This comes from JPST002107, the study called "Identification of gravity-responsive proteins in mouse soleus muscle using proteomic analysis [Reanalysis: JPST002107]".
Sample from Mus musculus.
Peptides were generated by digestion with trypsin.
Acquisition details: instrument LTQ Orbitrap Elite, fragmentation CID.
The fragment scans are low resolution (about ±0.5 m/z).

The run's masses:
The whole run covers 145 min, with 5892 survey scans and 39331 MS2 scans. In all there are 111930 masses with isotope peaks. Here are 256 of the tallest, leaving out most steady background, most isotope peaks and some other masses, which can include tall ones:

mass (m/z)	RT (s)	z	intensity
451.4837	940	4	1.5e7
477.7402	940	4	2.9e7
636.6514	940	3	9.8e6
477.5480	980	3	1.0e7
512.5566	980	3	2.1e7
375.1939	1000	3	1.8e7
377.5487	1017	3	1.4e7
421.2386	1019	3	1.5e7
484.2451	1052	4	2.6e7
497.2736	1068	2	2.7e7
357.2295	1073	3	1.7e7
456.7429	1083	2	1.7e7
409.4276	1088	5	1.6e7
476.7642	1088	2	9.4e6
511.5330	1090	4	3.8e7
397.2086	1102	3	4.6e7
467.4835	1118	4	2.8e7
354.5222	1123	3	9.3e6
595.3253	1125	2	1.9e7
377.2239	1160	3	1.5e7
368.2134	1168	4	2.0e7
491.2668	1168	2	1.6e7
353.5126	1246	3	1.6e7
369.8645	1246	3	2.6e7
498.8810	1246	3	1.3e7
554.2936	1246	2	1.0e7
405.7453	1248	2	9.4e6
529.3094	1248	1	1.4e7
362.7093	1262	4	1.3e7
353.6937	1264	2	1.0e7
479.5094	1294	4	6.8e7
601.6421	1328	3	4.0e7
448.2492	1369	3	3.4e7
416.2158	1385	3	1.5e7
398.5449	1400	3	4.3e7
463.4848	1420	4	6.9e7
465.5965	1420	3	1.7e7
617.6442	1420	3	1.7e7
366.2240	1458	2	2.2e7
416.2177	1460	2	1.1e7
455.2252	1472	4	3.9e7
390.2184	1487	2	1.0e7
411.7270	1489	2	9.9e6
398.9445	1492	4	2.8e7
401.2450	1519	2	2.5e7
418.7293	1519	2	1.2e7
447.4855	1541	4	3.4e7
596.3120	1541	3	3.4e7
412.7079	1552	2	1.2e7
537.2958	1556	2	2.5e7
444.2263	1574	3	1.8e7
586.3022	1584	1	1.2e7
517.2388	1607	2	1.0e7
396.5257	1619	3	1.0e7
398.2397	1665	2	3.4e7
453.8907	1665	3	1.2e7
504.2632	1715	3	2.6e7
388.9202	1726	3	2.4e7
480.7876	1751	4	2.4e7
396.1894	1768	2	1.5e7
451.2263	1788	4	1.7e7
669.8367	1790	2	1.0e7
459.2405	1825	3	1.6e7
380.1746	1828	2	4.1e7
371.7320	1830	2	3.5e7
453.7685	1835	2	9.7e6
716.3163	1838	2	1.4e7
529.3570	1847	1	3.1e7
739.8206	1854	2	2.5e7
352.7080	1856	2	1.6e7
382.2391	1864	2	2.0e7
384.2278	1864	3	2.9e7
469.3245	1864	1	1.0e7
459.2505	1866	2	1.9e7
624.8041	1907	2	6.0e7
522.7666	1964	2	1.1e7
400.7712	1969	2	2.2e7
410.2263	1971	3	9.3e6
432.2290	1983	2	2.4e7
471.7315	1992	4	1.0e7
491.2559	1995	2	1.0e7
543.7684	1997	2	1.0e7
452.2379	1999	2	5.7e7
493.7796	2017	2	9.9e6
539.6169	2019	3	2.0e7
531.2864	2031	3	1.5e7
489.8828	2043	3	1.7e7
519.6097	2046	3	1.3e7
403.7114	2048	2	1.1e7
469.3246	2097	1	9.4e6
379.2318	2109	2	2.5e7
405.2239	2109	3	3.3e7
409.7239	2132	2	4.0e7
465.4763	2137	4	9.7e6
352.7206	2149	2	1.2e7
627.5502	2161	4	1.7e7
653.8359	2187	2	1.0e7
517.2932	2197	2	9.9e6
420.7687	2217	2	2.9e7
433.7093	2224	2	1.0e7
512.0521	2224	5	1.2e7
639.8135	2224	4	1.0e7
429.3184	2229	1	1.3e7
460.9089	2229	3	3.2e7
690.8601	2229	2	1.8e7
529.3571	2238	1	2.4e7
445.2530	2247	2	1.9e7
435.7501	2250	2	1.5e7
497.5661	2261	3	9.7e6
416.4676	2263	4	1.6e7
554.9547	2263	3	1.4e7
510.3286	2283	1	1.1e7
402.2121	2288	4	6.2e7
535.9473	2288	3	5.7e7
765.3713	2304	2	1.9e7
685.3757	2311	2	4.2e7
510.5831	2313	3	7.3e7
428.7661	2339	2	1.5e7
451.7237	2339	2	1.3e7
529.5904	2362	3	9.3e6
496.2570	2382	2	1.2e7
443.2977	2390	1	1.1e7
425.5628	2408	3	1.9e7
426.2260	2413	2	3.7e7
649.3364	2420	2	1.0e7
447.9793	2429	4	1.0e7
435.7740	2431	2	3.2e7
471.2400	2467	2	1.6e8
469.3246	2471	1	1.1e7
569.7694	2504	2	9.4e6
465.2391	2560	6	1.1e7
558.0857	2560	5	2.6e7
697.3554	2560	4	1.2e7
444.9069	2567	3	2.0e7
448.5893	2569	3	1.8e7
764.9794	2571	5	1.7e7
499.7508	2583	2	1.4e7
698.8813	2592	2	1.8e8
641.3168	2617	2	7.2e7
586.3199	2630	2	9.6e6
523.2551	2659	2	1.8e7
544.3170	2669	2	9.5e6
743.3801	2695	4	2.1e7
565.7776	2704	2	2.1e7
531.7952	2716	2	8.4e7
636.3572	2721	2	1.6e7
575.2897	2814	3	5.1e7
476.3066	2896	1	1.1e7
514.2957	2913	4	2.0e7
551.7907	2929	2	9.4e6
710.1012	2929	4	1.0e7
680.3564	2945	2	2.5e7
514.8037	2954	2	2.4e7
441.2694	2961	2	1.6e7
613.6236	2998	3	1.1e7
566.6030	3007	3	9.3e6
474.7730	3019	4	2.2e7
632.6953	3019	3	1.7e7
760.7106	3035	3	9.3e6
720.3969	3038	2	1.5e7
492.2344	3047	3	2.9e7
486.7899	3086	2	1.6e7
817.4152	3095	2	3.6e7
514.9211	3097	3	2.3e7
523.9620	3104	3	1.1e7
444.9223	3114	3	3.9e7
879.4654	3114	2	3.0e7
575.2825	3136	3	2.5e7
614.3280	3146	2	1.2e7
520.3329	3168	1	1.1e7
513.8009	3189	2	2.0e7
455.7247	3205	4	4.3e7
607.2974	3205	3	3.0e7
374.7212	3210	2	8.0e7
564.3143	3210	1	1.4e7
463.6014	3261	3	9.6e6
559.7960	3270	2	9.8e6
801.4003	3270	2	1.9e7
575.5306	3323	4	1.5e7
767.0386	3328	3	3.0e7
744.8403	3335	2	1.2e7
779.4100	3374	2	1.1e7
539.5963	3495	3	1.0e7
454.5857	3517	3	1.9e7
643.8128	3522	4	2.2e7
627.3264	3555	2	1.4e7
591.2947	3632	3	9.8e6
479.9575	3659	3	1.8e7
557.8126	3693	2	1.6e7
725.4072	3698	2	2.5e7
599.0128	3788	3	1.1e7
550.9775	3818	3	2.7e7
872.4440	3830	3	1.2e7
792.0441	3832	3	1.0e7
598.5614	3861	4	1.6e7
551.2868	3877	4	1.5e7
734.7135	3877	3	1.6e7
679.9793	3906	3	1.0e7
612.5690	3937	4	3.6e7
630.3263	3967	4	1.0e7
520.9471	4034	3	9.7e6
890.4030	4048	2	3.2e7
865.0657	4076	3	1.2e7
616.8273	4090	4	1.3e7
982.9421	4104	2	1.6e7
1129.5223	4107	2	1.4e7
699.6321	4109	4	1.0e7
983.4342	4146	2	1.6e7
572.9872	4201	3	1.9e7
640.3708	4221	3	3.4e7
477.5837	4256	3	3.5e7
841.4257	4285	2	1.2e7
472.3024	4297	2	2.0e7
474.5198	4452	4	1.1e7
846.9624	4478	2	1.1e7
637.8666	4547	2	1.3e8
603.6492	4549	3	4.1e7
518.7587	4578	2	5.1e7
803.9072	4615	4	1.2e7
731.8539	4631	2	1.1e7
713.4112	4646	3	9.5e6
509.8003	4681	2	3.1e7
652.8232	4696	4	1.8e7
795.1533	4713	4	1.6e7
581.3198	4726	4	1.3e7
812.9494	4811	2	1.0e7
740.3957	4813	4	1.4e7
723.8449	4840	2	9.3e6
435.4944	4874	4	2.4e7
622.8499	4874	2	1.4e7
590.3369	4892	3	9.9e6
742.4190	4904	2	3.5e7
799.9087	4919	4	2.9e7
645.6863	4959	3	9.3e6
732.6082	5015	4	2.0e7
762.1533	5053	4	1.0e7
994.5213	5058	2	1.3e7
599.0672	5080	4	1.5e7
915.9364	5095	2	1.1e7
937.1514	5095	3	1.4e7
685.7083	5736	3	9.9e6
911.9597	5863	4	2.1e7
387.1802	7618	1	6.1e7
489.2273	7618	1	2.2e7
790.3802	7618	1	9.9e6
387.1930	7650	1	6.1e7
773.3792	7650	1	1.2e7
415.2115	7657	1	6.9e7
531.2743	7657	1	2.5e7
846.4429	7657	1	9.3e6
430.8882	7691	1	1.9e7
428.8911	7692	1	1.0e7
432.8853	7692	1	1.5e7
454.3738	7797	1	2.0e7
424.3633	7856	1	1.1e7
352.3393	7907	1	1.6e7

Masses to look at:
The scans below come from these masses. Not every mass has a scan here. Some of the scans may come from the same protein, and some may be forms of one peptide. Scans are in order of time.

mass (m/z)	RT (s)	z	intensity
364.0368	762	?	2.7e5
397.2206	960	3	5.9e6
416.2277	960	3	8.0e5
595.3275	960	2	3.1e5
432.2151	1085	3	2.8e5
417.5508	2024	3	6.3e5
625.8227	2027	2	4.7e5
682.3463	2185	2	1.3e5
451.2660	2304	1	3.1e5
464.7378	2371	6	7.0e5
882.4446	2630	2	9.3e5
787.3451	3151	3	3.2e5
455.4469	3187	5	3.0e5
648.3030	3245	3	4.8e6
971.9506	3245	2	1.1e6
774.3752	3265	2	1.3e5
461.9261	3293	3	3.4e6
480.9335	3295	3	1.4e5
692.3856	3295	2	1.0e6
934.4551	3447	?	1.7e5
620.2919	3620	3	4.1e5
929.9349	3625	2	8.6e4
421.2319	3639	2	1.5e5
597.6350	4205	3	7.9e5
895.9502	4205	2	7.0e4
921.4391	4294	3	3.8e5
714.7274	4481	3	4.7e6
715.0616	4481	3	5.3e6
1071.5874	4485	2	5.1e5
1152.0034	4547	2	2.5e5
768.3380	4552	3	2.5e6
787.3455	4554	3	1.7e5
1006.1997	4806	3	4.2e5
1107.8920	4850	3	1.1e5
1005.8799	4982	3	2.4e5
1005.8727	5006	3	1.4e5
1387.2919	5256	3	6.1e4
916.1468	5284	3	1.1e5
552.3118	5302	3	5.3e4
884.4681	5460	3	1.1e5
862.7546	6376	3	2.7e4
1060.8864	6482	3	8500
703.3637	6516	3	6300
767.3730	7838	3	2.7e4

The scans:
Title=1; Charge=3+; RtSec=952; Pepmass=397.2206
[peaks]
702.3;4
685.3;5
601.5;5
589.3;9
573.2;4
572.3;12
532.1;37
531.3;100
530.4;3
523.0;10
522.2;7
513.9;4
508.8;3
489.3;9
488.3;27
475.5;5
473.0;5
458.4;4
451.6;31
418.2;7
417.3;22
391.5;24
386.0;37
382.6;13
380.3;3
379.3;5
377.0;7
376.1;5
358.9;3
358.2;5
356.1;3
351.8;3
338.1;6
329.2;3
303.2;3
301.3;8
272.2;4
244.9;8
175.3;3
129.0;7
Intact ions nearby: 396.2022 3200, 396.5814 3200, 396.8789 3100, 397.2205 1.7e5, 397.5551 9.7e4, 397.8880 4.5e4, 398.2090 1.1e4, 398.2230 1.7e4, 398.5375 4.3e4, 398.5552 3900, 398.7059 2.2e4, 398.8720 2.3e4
Best candidate: KC(+57.02)SVNLANKR (99%)
Assignments:
- 303.2: y2
- 351.8: b6++
- 391.5: prec-H2O+++
- 417.3: y3
- 418.2: y3 isotope
- 451.6: y8++
- 488.3: y4
- 489.3: y4 isotope
- 531.3: y9++
- 572.3: b5-NH3
- 573.2: b5-NH3 isotope
- 589.3: b5
- 601.5: y5
- 685.3: b6-NH3
- 702.3: b6

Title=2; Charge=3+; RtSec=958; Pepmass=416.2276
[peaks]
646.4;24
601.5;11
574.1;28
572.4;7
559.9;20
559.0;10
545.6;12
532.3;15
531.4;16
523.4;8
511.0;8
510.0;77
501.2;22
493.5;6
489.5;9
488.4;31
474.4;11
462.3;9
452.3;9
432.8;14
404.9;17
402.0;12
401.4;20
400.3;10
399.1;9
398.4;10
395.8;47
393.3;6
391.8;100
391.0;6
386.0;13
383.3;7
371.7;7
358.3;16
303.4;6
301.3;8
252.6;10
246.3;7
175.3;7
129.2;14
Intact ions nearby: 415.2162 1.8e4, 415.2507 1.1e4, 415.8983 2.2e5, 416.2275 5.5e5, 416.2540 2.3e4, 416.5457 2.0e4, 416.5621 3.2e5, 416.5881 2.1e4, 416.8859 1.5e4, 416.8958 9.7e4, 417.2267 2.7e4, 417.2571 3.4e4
Best candidate: K(+57.02)C(+57.02)SVNLANKR (25%) / (+57.02)-KC(+57.02)SVNLANKR (25%) / another sequence or form (50%)
The site of the modification is ambiguous.
Assignments (first sequence):
- 175.3: y1
- 303.4: y2
- 358.3: y6++ or b9+++
- 400.3: y3-NH3
- 488.4: y4
- 489.5: y4 isotope
- 531.4: y9++
- 601.5: y5
- 646.4: b5

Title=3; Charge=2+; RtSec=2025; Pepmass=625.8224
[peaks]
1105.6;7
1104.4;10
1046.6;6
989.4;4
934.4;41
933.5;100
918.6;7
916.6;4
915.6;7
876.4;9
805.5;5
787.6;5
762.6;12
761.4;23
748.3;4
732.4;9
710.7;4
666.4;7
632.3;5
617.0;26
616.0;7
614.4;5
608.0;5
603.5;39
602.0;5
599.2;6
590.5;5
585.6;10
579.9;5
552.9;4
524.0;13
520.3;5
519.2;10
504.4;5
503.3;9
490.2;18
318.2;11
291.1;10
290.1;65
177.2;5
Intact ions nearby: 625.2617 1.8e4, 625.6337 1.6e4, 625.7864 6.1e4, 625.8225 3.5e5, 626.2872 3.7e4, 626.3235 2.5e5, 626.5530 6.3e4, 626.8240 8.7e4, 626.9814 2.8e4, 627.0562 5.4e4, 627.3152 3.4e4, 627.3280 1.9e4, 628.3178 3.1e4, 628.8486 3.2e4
Best candidate: (+57.02)-FLGDEETVRK (85%) / another sequence or form (15%)
Assignments:
- 177.2: a1
- 290.1: a2
- 318.2: b2
- 490.2: b4
- 503.3: y4
- 524.0: y9++
- 552.9: b9++
- 614.4: y5-H2O
- 617.0: prec-H2O++
- 632.3: y5
- 748.3: b6
- 761.4: y6
- 762.6: y6 isotope
- 876.4: y7
- 915.6: y8-H2O
- 916.6: y8-H2O isotope
- 933.5: y8
- 934.4: y8 isotope
- 1046.6: y9
- 1104.4: b9
- 1105.6: b9 isotope

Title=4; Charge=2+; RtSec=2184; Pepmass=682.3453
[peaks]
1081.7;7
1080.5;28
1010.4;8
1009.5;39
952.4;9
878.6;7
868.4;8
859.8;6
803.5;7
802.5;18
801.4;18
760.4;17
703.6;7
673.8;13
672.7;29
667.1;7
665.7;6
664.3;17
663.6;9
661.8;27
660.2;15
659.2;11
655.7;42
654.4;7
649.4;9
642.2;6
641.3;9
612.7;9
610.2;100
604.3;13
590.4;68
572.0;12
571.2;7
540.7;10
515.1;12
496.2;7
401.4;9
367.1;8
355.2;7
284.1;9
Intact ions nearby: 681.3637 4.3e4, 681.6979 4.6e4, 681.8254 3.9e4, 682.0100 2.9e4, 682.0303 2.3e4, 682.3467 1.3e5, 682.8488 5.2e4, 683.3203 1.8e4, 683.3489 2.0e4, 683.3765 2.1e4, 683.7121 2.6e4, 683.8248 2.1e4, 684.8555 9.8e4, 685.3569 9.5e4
Best candidate: AIVAGDQNVEYK(+57.02) (40%) / AIVAGDQNVE(+57.02)YK (30%) / another sequence or form (30%)
The site of the modification is ambiguous.
Assignments (first sequence):
- 284.1: b3
- 355.2: b4
- 367.1: y2
- 496.2: y3
- 540.7: y9++
- 590.4: y10++
- 868.4: b9
- 952.4: y7
- 1009.5: y8
- 1010.4: y8 isotope
- 1080.5: y9
- 1081.7: y9 isotope

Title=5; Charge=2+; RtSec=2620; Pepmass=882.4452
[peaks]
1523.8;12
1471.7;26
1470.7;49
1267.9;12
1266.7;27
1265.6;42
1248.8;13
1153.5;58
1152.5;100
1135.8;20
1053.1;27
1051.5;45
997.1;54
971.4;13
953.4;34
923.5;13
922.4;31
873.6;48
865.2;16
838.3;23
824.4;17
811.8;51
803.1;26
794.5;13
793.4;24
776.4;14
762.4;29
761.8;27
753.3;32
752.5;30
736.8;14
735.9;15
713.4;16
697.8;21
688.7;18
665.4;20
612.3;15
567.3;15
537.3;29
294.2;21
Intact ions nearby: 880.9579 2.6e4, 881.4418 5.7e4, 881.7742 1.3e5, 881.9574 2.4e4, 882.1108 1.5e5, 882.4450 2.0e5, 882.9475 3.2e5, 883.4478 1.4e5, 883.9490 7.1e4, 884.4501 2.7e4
Best candidate: AAVEQLTEEQKNEFK (99%)
Assignments:
- 294.2: y2
- 537.3: y4
- 612.3: b6
- 665.4: y5
- 697.8: y11++
- 713.4: b7
- 735.9: b13++
- 761.8: y12++
- 776.4: y6-NH3
- 793.4: y6
- 794.5: y6 isotope
- 811.8: y13++
- 824.4: b8-H2O
- 873.6: prec-H2O++
- 922.4: y7
- 923.5: y7 isotope
- 953.4: b9-H2O
- 971.4: b9
- 1051.5: y8
- 1152.5: y9
- 1153.5: y9 isotope
- 1265.6: y10
- 1266.7: y10 isotope
- 1470.7: b13
- 1471.7: b13 isotope

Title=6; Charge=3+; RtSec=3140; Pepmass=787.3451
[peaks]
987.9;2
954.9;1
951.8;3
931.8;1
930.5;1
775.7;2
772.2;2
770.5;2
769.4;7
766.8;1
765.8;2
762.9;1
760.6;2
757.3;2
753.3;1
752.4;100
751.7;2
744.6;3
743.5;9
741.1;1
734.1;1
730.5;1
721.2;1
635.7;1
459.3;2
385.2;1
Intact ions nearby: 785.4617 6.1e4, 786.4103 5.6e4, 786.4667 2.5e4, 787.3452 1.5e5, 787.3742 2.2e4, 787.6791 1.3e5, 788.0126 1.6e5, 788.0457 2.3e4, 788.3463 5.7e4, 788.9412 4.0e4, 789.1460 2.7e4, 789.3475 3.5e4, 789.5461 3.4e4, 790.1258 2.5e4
Best candidate: unassigned

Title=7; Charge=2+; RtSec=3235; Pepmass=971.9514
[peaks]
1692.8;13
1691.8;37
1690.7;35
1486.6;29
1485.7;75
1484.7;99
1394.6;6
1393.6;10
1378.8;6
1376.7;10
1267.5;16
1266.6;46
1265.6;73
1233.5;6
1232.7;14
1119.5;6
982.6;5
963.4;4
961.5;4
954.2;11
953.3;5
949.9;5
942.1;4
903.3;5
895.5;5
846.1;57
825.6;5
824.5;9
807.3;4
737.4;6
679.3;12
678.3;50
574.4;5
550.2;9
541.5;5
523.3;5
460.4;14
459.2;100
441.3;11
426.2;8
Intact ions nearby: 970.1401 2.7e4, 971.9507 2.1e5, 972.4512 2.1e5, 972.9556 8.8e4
Best candidate: HDPSLQPWSASYDPGSAK (99%)
Assignments:
- 441.3: y5-H2O
- 459.2: y5
- 460.4: y5 isotope
- 550.2: b5
- 574.4: y6
- 678.3: b6
- 679.3: b6 isotope
- 737.4: y7
- 807.3: y8-NH3
- 824.5: y8
- 825.6: y8 isotope
- 846.1: y16++
- 895.5: y9
- 903.3: y17++
- 961.5: b8
- 982.6: y10
- 1119.5: b10
- 1265.6: y12
- 1266.6: y12 isotope
- 1376.7: y13-NH3
- 1393.6: y13
- 1394.6: y13 isotope
- 1484.7: b13
- 1485.7: b13 isotope
- 1690.7: y16
- 1691.8: y16 isotope

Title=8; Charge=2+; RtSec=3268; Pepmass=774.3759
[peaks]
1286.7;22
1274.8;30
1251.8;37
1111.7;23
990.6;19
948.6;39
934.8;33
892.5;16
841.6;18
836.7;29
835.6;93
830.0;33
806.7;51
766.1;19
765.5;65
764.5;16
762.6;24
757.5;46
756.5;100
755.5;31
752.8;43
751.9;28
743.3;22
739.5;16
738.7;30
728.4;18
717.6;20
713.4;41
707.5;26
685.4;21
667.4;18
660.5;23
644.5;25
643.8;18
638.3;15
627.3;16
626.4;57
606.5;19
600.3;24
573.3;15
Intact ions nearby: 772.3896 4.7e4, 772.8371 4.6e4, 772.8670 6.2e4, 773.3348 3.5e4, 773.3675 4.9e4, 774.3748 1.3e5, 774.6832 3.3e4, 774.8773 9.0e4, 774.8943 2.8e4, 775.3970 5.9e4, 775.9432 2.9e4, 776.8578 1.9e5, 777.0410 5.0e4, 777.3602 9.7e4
Best candidate: LC(+57.02)YYLGATTDAATK (99%)
Assignments:
- 600.3: b4
- 606.5: y6
- 685.4: a5
- 707.5: y7
- 713.4: b5
- 765.5: prec-H2O++
- 835.6: y9
- 836.7: y9 isotope
- 841.6: b7
- 948.6: y10
- 1111.7: y11
- 1274.8: y12

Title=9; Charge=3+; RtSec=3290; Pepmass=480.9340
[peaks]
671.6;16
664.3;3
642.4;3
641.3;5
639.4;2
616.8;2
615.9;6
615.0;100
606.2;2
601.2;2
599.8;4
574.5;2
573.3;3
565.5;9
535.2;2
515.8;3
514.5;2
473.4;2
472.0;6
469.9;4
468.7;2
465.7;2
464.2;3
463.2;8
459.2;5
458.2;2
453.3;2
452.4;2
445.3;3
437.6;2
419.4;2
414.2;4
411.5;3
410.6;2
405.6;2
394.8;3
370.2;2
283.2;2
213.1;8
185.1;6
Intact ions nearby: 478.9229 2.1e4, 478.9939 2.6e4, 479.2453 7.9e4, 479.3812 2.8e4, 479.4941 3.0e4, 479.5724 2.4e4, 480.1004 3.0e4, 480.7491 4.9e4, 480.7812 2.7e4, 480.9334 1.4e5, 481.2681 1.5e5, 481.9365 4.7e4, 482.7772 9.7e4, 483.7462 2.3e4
Best candidate: VLVVH(+57.02)DGFEGLAK (35%) / VLVVHD(+57.02)GFEGLAK (15%) / VLVVHDGFEGLAK(+57.02) (10%) / VLVVHDGFE(+57.02)GLAK (10%) / another sequence or form (30%)
The site of the modification is ambiguous.
Assignments (first sequence):
- 185.1: a2
- 213.1: b2
- 370.2: y4-H2O
- 463.2: b8++
- 515.8: y9++
- 565.5: y10++
- 615.0: y11++
- 664.3: y6
- 671.6: y12++

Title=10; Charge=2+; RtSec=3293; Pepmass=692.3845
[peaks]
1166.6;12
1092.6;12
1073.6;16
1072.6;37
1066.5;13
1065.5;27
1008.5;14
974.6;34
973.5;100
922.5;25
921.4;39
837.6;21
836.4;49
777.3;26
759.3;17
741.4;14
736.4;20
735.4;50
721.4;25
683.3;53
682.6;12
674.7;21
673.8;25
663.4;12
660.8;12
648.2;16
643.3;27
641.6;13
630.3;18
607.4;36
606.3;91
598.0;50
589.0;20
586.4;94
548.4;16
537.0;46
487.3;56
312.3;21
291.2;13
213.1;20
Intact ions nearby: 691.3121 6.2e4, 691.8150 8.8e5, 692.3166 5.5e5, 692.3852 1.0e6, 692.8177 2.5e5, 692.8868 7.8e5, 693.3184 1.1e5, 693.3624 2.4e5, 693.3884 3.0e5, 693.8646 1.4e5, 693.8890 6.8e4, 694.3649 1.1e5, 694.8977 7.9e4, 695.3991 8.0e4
Best candidate: VLVVHDGFEGLAK (99%)
Assignments:
- 213.1: b2
- 312.3: b3
- 487.3: y9++
- 537.0: y10++
- 548.4: b5
- 586.4: y11++
- 643.3: y12++
- 663.4: b6
- 683.3: prec-H2O++
- 721.4: y7
- 836.4: y8
- 973.5: y9
- 974.6: y9 isotope
- 1072.6: y10
- 1073.6: y10 isotope
- 1166.6: b11

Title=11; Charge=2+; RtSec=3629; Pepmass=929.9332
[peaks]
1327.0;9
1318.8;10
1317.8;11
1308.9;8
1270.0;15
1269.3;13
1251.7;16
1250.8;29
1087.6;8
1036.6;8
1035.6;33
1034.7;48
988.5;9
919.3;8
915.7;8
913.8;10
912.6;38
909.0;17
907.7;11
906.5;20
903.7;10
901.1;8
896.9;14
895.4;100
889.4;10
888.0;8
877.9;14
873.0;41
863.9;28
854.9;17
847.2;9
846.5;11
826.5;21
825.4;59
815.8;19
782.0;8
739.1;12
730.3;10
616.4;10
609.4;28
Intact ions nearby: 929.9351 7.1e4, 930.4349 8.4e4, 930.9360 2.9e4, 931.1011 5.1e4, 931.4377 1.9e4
Best candidate: DIKHDPSLQPWSASYD (90%)
Assignments:
- 609.4: b5
- 782.0: b14++
- 825.4: y7
- 826.5: y7 isotope
- 906.5: b8
- 907.7: b8 isotope
- 1034.7: b9
- 1035.6: b9 isotope
- 1250.8: y11
- 1251.7: y11 isotope
- 1317.8: b11
- 1318.8: b11 isotope

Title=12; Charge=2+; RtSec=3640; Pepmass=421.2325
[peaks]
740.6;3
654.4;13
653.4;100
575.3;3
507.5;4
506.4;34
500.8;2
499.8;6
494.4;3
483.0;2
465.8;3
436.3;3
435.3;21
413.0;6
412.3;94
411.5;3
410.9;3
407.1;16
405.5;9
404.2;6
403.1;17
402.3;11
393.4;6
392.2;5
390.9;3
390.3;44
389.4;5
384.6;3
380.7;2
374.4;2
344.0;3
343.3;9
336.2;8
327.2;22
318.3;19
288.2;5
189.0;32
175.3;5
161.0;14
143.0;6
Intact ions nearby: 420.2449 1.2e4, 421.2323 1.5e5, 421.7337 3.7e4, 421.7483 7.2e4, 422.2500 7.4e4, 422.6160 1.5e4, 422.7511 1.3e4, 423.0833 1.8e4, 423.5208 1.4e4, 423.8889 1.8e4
Best candidate: TSFAFLR (99%)
Assignments:
- 161.0: a2
- 175.3: y1
- 189.0: b2
- 288.2: y2
- 327.2: y5++
- 336.2: b3
- 412.3: prec-H2O++
- 435.3: y3
- 436.3: y3 isotope
- 506.4: y4
- 507.5: y4 isotope
- 653.4: y5
- 654.4: y5 isotope

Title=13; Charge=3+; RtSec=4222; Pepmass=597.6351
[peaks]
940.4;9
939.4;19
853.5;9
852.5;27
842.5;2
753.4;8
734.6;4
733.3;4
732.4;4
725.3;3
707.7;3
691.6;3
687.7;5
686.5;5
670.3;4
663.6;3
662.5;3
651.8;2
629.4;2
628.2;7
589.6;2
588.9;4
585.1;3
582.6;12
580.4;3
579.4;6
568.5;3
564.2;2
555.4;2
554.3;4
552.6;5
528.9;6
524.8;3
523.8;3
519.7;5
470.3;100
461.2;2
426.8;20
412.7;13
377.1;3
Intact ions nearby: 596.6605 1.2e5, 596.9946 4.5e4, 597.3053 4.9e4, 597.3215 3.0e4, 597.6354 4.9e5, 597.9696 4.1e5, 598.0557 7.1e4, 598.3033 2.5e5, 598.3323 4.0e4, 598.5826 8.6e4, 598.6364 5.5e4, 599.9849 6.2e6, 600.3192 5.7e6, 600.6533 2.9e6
Best candidate: GFGHIGIAVPDVYSAC(+57.02)K (90%)
Assignments:
- 426.8: b9++
- 470.3: y8++
- 519.7: y9++
- 582.6: b12++
- 628.2: y5
- 629.4: y5 isotope
- 753.4: b8
- 842.5: y7
- 852.5: b9
- 853.5: b9 isotope
- 939.4: y8
- 940.4: y8 isotope

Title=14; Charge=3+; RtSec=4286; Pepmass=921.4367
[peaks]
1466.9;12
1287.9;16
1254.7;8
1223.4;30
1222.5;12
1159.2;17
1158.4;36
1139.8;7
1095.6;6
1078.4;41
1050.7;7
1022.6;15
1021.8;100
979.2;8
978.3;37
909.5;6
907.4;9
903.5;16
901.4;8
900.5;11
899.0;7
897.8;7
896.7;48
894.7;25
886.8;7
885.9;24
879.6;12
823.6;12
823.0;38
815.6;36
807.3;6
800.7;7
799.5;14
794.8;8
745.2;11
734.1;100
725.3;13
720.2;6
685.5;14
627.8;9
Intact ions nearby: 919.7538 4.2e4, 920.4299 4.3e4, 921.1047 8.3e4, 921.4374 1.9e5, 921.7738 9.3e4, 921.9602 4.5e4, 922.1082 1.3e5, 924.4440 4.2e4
Best candidate: STEEC(+57.02)LSYFGVSETTGLTPDQVK(+58.01)R (65%) / another sequence or form (35%)
Assignments:
- 720.2: b6
- 745.2: b13++ or y13++
- 794.8: y14++
- 807.3: b7
- 823.6: y15++
- 896.7: y16++
- 978.3: y17++
- 1021.8: y18++ or b19-H2O++
- 1078.4: y19++
- 1158.4: y20++
- 1223.4: y21++
- 1287.9: y22++

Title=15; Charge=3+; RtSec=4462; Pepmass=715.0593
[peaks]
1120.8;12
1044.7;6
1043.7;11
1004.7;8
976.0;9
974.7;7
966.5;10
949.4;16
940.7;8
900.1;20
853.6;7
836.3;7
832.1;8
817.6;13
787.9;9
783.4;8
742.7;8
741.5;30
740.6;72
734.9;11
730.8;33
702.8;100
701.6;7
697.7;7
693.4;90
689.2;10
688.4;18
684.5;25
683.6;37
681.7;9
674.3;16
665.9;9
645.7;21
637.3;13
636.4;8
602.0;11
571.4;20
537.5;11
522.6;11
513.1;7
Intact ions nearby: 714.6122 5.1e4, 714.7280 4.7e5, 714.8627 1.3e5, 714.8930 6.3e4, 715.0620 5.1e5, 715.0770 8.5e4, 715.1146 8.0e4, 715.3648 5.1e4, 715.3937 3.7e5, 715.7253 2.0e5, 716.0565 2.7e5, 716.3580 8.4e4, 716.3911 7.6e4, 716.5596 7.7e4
Best candidate: GIHVEIPGAQ(+0.98)AESLGPLQVAR (60%) / GIHVEIPGAQAESLGPLQVAR at M+1 (10%) / another sequence or form (30%)
The extra dalton could be deamidation or an isotope peak.
Assignments (first sequence):
- 645.7: b13++
- 683.6: y6
- 693.4: b14-H2O++
- 702.8: b14++
- 730.8: b15++
- 740.6: y7
- 741.5: y7 isotope
- 836.3: b17++
- 853.6: y8
- 900.1: b18++
- 940.7: y9 or b19-H2O++
- 949.4: b19++
- 1043.7: y20++

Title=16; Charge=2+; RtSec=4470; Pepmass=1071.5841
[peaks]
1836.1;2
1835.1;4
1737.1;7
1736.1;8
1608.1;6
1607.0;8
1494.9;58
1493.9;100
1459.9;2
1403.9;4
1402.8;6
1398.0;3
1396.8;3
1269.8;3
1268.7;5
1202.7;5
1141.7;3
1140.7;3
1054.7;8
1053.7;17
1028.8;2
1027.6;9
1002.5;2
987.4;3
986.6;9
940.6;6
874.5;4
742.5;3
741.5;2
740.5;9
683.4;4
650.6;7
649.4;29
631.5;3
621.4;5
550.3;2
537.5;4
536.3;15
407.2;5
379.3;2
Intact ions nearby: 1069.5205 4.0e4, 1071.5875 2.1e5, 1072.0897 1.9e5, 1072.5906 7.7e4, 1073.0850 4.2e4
Best candidate: GIHVEIPGAQAESLGPLQVAR (99%)
Assignments:
- 379.3: a4
- 407.2: b4
- 536.3: b5
- 537.5: b5 isotope
- 621.4: a6
- 631.5: b6-H2O
- 649.4: b6
- 650.6: b6 isotope
- 683.4: y6
- 740.5: y7
- 741.5: y7 isotope
- 874.5: b9
- 940.6: y9
- 986.6: y19++
- 1002.5: b10
- 1140.7: y11
- 1202.7: b12
- 1268.7: y12
- 1269.8: y12 isotope
- 1396.8: y14
- 1398.0: y14 isotope
- 1402.8: b14
- 1403.9: b14 isotope
- 1459.9: b15
- 1493.9: y15
- 1494.9: y15 isotope
- 1607.0: y16
- 1608.1: y16 isotope
- 1736.1: y17
- 1737.1: y17 isotope
- 1835.1: y18
- 1836.1: y18 isotope

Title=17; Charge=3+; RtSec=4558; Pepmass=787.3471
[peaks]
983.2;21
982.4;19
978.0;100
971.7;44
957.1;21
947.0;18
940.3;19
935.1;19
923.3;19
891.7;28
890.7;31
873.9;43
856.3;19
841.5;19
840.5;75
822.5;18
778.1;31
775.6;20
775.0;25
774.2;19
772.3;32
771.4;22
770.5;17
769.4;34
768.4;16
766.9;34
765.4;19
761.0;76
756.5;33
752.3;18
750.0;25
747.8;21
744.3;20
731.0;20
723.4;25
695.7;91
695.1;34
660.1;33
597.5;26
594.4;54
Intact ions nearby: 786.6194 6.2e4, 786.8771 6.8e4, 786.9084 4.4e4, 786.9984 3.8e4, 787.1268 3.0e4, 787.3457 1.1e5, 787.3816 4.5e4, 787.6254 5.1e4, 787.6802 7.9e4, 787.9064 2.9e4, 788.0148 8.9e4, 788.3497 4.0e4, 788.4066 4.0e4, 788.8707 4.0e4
Best candidate: (+57.02)-ASSHSTDLMEAMAMGSVEASYK (15%) / ASSH(+57.02)STDLMEAMAMGSVEASYK (10%) / another sequence or form (75%)
The site of the modification is ambiguous.
Assignments (first sequence):
- 594.4: b11++
- 597.5: y5
- 660.1: b12++
- 695.7: b13++
- 761.0: b14++
- 822.5: y8-H2O
- 840.5: y8
- 841.5: y8 isotope
- 856.3: b8
- 947.0: b18++
- 971.7: y9

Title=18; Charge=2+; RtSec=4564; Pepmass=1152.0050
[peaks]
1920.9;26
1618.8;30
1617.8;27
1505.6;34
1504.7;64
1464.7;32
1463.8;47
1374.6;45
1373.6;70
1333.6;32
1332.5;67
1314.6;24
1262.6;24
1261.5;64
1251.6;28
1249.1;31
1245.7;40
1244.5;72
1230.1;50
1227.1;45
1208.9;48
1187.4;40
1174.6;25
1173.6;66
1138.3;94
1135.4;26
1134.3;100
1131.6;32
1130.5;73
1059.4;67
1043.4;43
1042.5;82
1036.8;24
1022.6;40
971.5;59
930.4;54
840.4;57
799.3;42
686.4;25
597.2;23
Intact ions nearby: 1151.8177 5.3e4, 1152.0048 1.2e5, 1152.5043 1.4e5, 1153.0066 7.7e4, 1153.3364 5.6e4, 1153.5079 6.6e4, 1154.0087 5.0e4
Best candidate: ASSHSTDLMEAMAMGSVEASYK (90%)
Assignments:
- 597.2: y5
- 686.4: b7
- 799.3: b8
- 840.4: y8
- 930.4: b9
- 971.5: y9
- 1042.5: y10
- 1043.4: y10 isotope
- 1059.4: b10
- 1130.5: b11
- 1131.6: b11 isotope
- 1173.6: y11
- 1174.6: y11 isotope
- 1244.5: y12
- 1245.7: y12 isotope
- 1261.5: b12
- 1262.6: b12 isotope
- 1314.6: b13-H2O
- 1332.5: b13
- 1333.6: b13 isotope
- 1373.6: y13
- 1374.6: y13 isotope
- 1504.7: y14
- 1505.6: y14 isotope
- 1617.8: y15
- 1618.8: y15 isotope
- 1920.9: y18

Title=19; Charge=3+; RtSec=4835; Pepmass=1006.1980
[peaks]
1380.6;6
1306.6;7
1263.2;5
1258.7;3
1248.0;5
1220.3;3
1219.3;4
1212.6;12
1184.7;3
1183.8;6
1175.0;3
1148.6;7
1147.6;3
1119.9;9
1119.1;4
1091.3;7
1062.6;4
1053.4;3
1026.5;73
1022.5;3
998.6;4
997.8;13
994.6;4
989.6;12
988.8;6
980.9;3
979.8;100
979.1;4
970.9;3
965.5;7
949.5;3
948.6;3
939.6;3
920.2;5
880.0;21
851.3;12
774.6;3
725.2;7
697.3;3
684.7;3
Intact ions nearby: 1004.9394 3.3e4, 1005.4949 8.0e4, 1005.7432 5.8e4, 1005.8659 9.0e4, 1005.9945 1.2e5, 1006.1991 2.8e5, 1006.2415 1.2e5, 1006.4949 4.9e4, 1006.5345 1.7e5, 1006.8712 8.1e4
Best candidate: unassigned

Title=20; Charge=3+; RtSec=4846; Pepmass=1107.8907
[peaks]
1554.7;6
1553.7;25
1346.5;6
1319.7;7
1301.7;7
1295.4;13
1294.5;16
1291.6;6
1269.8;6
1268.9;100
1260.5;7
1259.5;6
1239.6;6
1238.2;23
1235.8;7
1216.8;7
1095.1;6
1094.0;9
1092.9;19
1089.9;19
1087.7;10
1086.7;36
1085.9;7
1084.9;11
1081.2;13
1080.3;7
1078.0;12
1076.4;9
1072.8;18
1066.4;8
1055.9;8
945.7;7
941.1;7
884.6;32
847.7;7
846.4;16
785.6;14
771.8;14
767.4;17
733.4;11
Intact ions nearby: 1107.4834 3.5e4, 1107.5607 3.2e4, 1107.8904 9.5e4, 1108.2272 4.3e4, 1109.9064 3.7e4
Best candidate: PGEATETVPATEQELPQPQAETAVLPMSSALK at M+1 (60%) / another sequence or form (40%)
Assignments:
- 733.4: y7
- 767.4: b8-H2O
- 771.8: y15++
- 846.4: y8
- 884.6: y17++
- 941.1: y18++
- 1238.2: b24++
- 1268.9: y24++
- 1294.5: b13-NH3 or b25++
- 1553.7: b15
- 1554.7: b15 isotope

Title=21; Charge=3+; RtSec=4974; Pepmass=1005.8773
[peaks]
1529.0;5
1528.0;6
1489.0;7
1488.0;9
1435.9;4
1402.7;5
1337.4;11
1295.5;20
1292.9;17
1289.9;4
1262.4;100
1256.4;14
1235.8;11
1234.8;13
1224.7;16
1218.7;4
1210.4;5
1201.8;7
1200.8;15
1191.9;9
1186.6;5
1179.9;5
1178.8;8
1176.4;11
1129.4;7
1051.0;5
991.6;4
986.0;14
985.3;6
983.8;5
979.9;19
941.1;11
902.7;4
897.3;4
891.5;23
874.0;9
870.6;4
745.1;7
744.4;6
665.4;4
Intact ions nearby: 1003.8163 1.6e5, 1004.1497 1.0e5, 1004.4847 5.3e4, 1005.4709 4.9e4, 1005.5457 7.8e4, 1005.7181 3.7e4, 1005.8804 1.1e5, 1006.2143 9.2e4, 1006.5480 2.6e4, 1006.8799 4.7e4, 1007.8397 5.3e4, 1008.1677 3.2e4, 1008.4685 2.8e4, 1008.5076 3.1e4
Best candidate: LRSLFSSAENEPPVPLVGNWRPPQPVK at M+1 (20%) / LRSLFSSAENEPPVPLVGN(+0.98)WRPPQPVK (15%) / LRSLFSSAEN(+0.98)EPPVPLVGNWRPPQPVK (10%) / another sequence or form (55%)
Assignments (first sequence):
- 665.4: y6
- 744.4: y13++
- 891.5: y16++
- 991.6: b9
- 1178.8: y10
- 1179.9: y10 isotope
- 1234.8: b11
- 1235.8: b11 isotope
- 1488.0: y13
- 1489.0: y13 isotope
- 1528.0: b14
- 1529.0: b14 isotope

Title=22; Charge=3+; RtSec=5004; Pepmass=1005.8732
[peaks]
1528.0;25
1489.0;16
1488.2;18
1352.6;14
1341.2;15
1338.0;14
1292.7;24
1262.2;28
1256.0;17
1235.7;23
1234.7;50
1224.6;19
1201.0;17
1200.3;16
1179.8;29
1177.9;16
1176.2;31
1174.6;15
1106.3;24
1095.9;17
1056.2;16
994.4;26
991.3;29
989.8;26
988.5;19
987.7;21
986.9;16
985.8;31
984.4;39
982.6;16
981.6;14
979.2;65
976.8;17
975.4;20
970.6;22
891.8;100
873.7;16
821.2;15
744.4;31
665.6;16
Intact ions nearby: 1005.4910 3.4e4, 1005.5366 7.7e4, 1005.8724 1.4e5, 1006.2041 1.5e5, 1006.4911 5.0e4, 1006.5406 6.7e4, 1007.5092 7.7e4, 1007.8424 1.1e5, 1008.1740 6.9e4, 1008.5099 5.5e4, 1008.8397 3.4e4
Best candidate: LRSLFSSAENEPPVPLVGN(+0.98)WRPPQPVK (60%) / LRSLFSSAENEPPVPLVGNWRPPQ(+0.98)PVK (5%) / another sequence or form (35%)
The site of the modification is ambiguous.
Assignments (first sequence):
- 665.6: y6
- 891.8: y16++
- 1176.2: b21++
- 1179.8: y10
- 1200.3: y22++
- 1224.6: b22++
- 1234.7: b11
- 1235.7: b11 isotope
- 1528.0: b14

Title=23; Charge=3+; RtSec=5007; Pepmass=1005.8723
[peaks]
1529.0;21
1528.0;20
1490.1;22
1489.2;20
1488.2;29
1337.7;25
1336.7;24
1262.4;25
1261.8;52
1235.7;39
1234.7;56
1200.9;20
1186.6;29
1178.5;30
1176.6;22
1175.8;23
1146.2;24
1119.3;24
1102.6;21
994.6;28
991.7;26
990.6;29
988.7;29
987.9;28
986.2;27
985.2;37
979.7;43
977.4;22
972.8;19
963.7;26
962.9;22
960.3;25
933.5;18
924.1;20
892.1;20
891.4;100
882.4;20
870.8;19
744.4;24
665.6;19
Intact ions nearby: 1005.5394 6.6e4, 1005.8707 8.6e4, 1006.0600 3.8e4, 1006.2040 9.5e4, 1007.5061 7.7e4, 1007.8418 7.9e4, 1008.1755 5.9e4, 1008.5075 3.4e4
Best candidate: LRSLFSSAEN(+0.98)EPPVPLVGNWRPPQPVK (30%) / LRSLFSSAENEPPVPLVGNWRPPQPVK at M+1 (10%) / another sequence or form (60%)
The extra dalton could be deamidation or an isotope peak.
Assignments (first sequence):
- 665.6: y6
- 744.4: y13++
- 891.4: y16++
- 892.1: b24+++
- 1178.5: y10
- 1529.0: b14

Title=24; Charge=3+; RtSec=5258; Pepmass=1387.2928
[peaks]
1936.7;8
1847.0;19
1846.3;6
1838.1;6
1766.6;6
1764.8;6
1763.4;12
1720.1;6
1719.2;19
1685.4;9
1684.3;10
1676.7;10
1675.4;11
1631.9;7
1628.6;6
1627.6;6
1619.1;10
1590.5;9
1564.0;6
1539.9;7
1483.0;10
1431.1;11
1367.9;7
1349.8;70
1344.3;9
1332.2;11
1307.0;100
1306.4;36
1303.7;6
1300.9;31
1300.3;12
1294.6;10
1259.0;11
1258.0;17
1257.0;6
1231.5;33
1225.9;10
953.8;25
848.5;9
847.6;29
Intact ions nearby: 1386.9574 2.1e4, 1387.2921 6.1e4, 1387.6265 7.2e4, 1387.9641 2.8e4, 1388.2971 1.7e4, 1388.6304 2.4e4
Best candidate: (+43.01)-AEPQPASSGLTDETAFSC(+57.02)C(+57.02)SDPDPSTKDFLLQQTM(+15.99)LR (25%) / another sequence or form (75%)
Assignments:
- 847.6: y14++
- 953.8: y16++
- 1231.5: y33+++
- 1258.0: y21++
- 1306.4: y35+++
- 1539.9: y26++
- 1590.5: y27++
- 1619.1: b30-H2O++
- 1627.6: b16-H2O
- 1628.6: b16-H2O isotope
- 1675.4: y29++
- 1719.2: y30++
- 1846.3: y33++
- 1936.7: b35++

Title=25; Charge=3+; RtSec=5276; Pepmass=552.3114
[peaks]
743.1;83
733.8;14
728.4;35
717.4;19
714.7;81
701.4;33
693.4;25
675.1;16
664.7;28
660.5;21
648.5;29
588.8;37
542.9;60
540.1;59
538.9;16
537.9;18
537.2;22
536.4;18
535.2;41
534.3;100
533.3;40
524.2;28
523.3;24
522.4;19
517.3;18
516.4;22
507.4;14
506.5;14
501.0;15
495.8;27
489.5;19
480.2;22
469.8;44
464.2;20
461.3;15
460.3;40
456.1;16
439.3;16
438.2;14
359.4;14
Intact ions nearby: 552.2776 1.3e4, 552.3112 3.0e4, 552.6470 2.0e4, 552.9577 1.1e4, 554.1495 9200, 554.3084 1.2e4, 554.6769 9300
Best candidate: GLVDK(+57.02)FPLFTAVYK (35%) / (+57.02)-GLVDKFPLFTAVYK (20%) / GLVD(+57.02)KFPLFTAVYK (15%) / another sequence or form (30%)
The site of the modification is ambiguous.
Assignments (first sequence):
- 359.4: b6++
- 464.2: b8++
- 469.8: y8++
- 480.2: y4
- 537.9: b9++
- 588.8: b10++
- 693.4: y11++
- 717.4: b6
- 728.4: y6
- 743.1: y12++

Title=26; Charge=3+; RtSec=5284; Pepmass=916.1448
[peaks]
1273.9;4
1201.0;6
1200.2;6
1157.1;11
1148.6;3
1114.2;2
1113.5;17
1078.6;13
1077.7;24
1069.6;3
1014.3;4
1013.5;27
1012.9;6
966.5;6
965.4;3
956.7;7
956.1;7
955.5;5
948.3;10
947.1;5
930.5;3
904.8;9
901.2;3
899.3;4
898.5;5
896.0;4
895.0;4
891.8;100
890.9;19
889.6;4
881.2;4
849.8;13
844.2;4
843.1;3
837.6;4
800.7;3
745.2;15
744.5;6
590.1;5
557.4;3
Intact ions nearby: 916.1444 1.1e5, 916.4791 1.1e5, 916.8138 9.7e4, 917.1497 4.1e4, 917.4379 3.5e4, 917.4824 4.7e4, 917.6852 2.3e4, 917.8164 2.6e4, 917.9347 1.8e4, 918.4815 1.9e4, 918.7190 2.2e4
Best candidate: SLFSSAENEPPVPLVGN(+0.98)WRPPQPVK (35%) / SLFSSAENEPPVPLVGNWRPPQ(+0.98)PVK (25%) / SLFSSAEN(+0.98)EPPVPLVGNWRPPQPVK (15%) / another sequence or form (25%)
The site of the modification is ambiguous.
Assignments (first sequence):
- 745.2: y13++
- 843.1: y15++
- 849.8: y23+++
- 891.8: y16++
- 948.3: b9-NH3
- 956.1: y17++
- 965.4: b9
- 1013.5: y18++
- 1077.7: y19++
- 1113.5: y20++
- 1200.2: y22++
- 1273.9: y23++

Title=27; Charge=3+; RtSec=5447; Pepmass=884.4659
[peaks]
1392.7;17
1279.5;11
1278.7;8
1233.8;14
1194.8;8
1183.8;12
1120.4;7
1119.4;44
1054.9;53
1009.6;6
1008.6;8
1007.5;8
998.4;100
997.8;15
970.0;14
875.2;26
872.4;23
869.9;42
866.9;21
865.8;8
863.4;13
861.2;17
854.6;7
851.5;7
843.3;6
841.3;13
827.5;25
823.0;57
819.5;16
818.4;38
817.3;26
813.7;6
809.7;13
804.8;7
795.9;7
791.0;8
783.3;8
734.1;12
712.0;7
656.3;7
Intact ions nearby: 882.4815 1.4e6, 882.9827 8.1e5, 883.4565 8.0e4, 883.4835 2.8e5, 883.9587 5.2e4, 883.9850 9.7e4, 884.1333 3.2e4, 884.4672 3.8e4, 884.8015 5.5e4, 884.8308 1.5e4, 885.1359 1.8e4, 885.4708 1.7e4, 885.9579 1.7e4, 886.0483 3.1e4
Best candidate: AITQELPSLLGSIGLGKNPGAPN(+0.98)C(+57.02)DK (30%) / AITQELPSLLGSIGLGKN(+0.98)PGAPNC(+57.02)DK (15%) / AITQELPSLLGSIGLGKNPGAPNC(+57.02)DK at M+1 (5%) / another sequence or form (50%)
Assignments (first sequence):
- 656.3: b6
- 823.0: y24+++
- 841.3: y8-H2O or y17-H2O++
- 998.4: y20++
- 1054.9: y21++
- 1119.4: y22++
- 1183.8: y23++

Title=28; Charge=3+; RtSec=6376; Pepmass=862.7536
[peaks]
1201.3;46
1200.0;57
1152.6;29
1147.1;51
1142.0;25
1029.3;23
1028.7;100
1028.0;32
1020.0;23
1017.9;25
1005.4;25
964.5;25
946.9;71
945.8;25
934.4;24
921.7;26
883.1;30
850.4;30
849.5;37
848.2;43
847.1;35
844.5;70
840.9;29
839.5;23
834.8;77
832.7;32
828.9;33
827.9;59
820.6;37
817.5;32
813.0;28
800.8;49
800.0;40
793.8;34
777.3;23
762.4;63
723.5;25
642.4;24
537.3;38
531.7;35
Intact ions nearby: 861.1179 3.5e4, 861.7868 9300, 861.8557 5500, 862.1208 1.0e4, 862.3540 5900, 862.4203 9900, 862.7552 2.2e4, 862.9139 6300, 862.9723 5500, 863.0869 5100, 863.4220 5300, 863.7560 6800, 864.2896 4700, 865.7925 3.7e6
Against scan 5, this peptide measures about 822.36 Da heavier. Recurring here: scan 5's y4 and y9. Shifted by that mass, divided by the ion's charge: scan 5's b13++ to 1147.1 (b19++ here).
Best candidate: (+57.02)-MDDIYKAAVEQLTEEQKNEFK (70%) / M(+57.02)DDIYKAAVEQLTEEQKNEFK (10%) / MD(+57.02)DIYKAAVEQLTEEQKNEFK (5%) / another sequence or form (15%)
The site of the modification is ambiguous.
Assignments (first sequence):
- 537.3: y4
- 723.5: y18+++
- 762.4: y12++
- 847.1: y14++
- 946.9: y16++
- 1028.0: y17++
- 1142.0: y19++
- 1147.1: b19++
- 1152.6: y9
- 1200.0: y20++

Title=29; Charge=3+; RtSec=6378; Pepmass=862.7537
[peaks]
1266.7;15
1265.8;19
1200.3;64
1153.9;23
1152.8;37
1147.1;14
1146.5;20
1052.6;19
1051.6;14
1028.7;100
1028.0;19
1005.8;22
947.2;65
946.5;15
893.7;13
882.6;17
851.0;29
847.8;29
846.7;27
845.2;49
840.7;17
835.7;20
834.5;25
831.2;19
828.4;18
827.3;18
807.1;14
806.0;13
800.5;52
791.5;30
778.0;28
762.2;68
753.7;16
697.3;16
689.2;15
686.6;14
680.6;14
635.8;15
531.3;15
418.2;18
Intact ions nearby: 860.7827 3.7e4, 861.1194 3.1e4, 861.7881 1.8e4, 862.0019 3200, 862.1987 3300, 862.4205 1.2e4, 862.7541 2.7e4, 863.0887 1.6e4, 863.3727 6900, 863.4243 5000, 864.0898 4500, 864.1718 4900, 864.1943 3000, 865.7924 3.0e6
Best candidate: (+57.02)-MDDIYKAAVEQLTEEQKNEFK (40%) / MD(+57.02)DIYKAAVEQLTEEQKNEFK (10%) / MDD(+57.02)IYKAAVEQLTEEQKNEFK (10%) / M(+57.02)DDIYKAAVEQLTEEQKNEFK (5%) / another sequence or form (35%)
The site of the modification is ambiguous.
Assignments (first sequence):
- 697.3: y11++
- 762.2: y12++
- 800.5: y20+++
- 846.7: y14++
- 882.6: y15++
- 946.5: y16++
- 1028.0: y17++
- 1051.6: y8
- 1147.1: b19++
- 1152.8: y9
- 1153.9: y9 isotope
- 1265.8: y10
- 1266.7: y10 isotope

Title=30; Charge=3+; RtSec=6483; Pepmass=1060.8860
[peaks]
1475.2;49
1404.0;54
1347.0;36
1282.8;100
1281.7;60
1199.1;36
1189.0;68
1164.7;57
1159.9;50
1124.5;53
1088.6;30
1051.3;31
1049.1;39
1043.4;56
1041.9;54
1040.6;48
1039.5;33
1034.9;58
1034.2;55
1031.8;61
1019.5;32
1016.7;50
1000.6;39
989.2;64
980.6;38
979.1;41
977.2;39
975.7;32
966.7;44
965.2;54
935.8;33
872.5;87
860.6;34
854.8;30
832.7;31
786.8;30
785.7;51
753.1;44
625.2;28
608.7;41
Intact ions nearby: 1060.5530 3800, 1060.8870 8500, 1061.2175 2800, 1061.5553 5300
Best candidate: VFQDKDAMLNAAFALAADISSKSPVAVQGSK at M+1 (40%) / another sequence or form (60%)
Assignments:
- 785.7: y8
- 786.8: y8 isotope
- 872.5: y9
- 1000.6: y10
- 1281.7: y26++

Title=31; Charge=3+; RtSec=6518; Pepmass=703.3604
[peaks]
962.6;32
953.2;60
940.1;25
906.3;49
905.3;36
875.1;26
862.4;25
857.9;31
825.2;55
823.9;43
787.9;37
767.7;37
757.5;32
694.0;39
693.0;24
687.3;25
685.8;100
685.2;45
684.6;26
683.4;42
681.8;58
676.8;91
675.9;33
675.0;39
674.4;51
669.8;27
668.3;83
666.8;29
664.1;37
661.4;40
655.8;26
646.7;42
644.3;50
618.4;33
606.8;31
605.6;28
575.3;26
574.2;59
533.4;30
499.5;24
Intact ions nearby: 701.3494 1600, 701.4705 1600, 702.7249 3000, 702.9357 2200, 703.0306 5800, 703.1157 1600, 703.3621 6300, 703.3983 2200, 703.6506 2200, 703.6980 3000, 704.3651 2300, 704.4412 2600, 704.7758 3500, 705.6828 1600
Best candidate: not identified

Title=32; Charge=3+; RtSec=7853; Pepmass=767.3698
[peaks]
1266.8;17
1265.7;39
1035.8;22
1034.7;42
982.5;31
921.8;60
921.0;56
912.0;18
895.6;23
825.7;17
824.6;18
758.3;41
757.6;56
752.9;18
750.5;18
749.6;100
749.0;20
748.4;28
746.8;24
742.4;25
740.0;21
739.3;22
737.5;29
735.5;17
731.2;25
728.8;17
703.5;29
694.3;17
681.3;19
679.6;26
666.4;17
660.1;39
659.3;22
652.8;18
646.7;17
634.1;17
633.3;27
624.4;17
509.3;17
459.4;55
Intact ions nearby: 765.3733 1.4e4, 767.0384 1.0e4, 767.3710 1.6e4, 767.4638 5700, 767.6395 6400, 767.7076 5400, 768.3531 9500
Best candidate: DIKHDPSLQPWSASYDPGSAK at M+1 (80%) / another sequence or form (20%)
Assignments:
- 459.4: y5
- 624.4: y12-H2O++
- 633.3: y12++
- 737.5: y7
- 824.6: y8
- 895.6: y9
- 912.0: b16-H2O++
- 921.0: b16++
- 982.5: y10
- 1034.7: b9
- 1035.8: b9 isotope
- 1265.7: y12
- 1266.8: y12 isotope

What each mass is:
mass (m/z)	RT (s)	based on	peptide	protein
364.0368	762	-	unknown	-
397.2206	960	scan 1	KC(+57.02)SVNLANKR	Fhl1
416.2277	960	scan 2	K(+57.02)C(+57.02)SVNLANKR (only a guess)	Fhl1, if the peptide is right
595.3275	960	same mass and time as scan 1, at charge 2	KC(+57.02)SVNLANKR	Fhl1
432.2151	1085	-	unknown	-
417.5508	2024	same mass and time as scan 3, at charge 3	(+57.02)-FLGDEETVRK	Pgam2 (or a close relative)
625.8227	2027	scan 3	(+57.02)-FLGDEETVRK	Pgam2 (or a close relative)
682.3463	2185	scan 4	AIVAGDQNVEYK(+57.02) (only a guess)	Fhl1, if the peptide is right
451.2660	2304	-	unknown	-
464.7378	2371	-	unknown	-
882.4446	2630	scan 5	AAVEQLTEEQKNEFK	Tnnc1
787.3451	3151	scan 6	unknown	-
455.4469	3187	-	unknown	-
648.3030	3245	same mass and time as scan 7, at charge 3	HDPSLQPWSASYDPGSAK	Ca3
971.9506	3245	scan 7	HDPSLQPWSASYDPGSAK	Ca3
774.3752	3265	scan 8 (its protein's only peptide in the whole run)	LC(+57.02)YYLGATTDAATK	Cdnf (rests on one peptide)
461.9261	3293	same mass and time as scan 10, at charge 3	VLVVHDGFEGLAK	Pfkm
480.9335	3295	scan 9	VLVVH(+57.02)DGFEGLAK (only a guess)	Pfkm, if the peptide is right
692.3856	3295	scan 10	VLVVHDGFEGLAK	Pfkm
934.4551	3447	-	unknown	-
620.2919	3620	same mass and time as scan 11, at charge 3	DIKHDPSLQPWSASYD	Ca3
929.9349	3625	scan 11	DIKHDPSLQPWSASYD	Ca3
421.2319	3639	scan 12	TSFAFLR	Pdk4
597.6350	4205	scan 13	GFGHIGIAVPDVYSAC(+57.02)K	Glo1
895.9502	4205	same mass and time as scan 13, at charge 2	GFGHIGIAVPDVYSAC(+57.02)K	Glo1
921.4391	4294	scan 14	STEEC(+57.02)LSYFGVSETTGLTPDQVK(+58.01)R (uncertain)	Atp2a1, if the peptide is right
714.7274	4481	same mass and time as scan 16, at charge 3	GIHVEIPGAQAESLGPLQVAR	Etfb
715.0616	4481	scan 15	GIHVEIPGAQ(+0.98)AESLGPLQVAR (uncertain)	Etfb, if the peptide is right
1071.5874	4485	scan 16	GIHVEIPGAQAESLGPLQVAR	Etfb
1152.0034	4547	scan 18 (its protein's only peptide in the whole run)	ASSHSTDLMEAMAMGSVEASYK	Pkm (rests on one peptide)
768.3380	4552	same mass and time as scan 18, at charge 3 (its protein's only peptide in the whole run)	ASSHSTDLMEAMAMGSVEASYK	Pkm (rests on one peptide)
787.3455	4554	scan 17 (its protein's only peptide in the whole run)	(+57.02)-ASSHSTDLMEAMAMGSVEASYK (only a guess)	Pkm, if the peptide is right (rests on one peptide)
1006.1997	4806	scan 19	unknown	-
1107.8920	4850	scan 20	PGEATETVPATEQELPQPQAETAVLPMSSALK at M+1 (uncertain)	Naca, if the peptide is right
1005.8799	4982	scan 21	LRSLFSSAENEPPVPLVGNWRPPQPVK at M+1 (only a guess)	Ca3, if the peptide is right
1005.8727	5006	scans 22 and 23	LRSLFSSAENEPPVPLVGN(+0.98)WRPPQPVK (uncertain)	Ca3, if the peptide is right
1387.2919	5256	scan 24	(+43.01)-AEPQPASSGLTDETAFSC(+57.02)C(+57.02)SDPDPSTKDFLLQQTM(+15.99)LR (only a guess)	Glo1, if the peptide is right
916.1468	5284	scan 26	SLFSSAENEPPVPLVGN(+0.98)WRPPQPVK (only a guess)	Ca3, if the peptide is right
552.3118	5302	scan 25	GLVDK(+57.02)FPLFTAVYK (only a guess)	Gpd1, if the peptide is right
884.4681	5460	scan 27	AITQELPSLLGSIGLGKNPGAPN(+0.98)C(+57.02)DK (only a guess)	Srl, if the peptide is right
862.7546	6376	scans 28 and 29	(+57.02)-MDDIYKAAVEQLTEEQKNEFK (site uncertain)	Tnnc1
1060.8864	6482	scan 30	VFQDKDAMLNAAFALAADISSKSPVAVQGSK at M+1 (only a guess)	Ech1, if the peptide is right
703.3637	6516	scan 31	unknown	-
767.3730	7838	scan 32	DIKHDPSLQPWSASYDPGSAK at M+1 (uncertain)	Ca3, if the peptide is right

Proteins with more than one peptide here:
- Scans 5 and 28: 2 peptides of Troponin C, slow skeletal and cardiac muscles (Tnnc1, P19123). These scans cover residues 1-21 of its 161 residues. Scan 29 may belong here too.
- Scans 7 and 11: 2 peptides of Carbonic anhydrase 3 (Ca3, P16015). These scans cover residues 37-57 of its 260 residues. Scans 21, 22, 23, 26 and 32 may belong here too.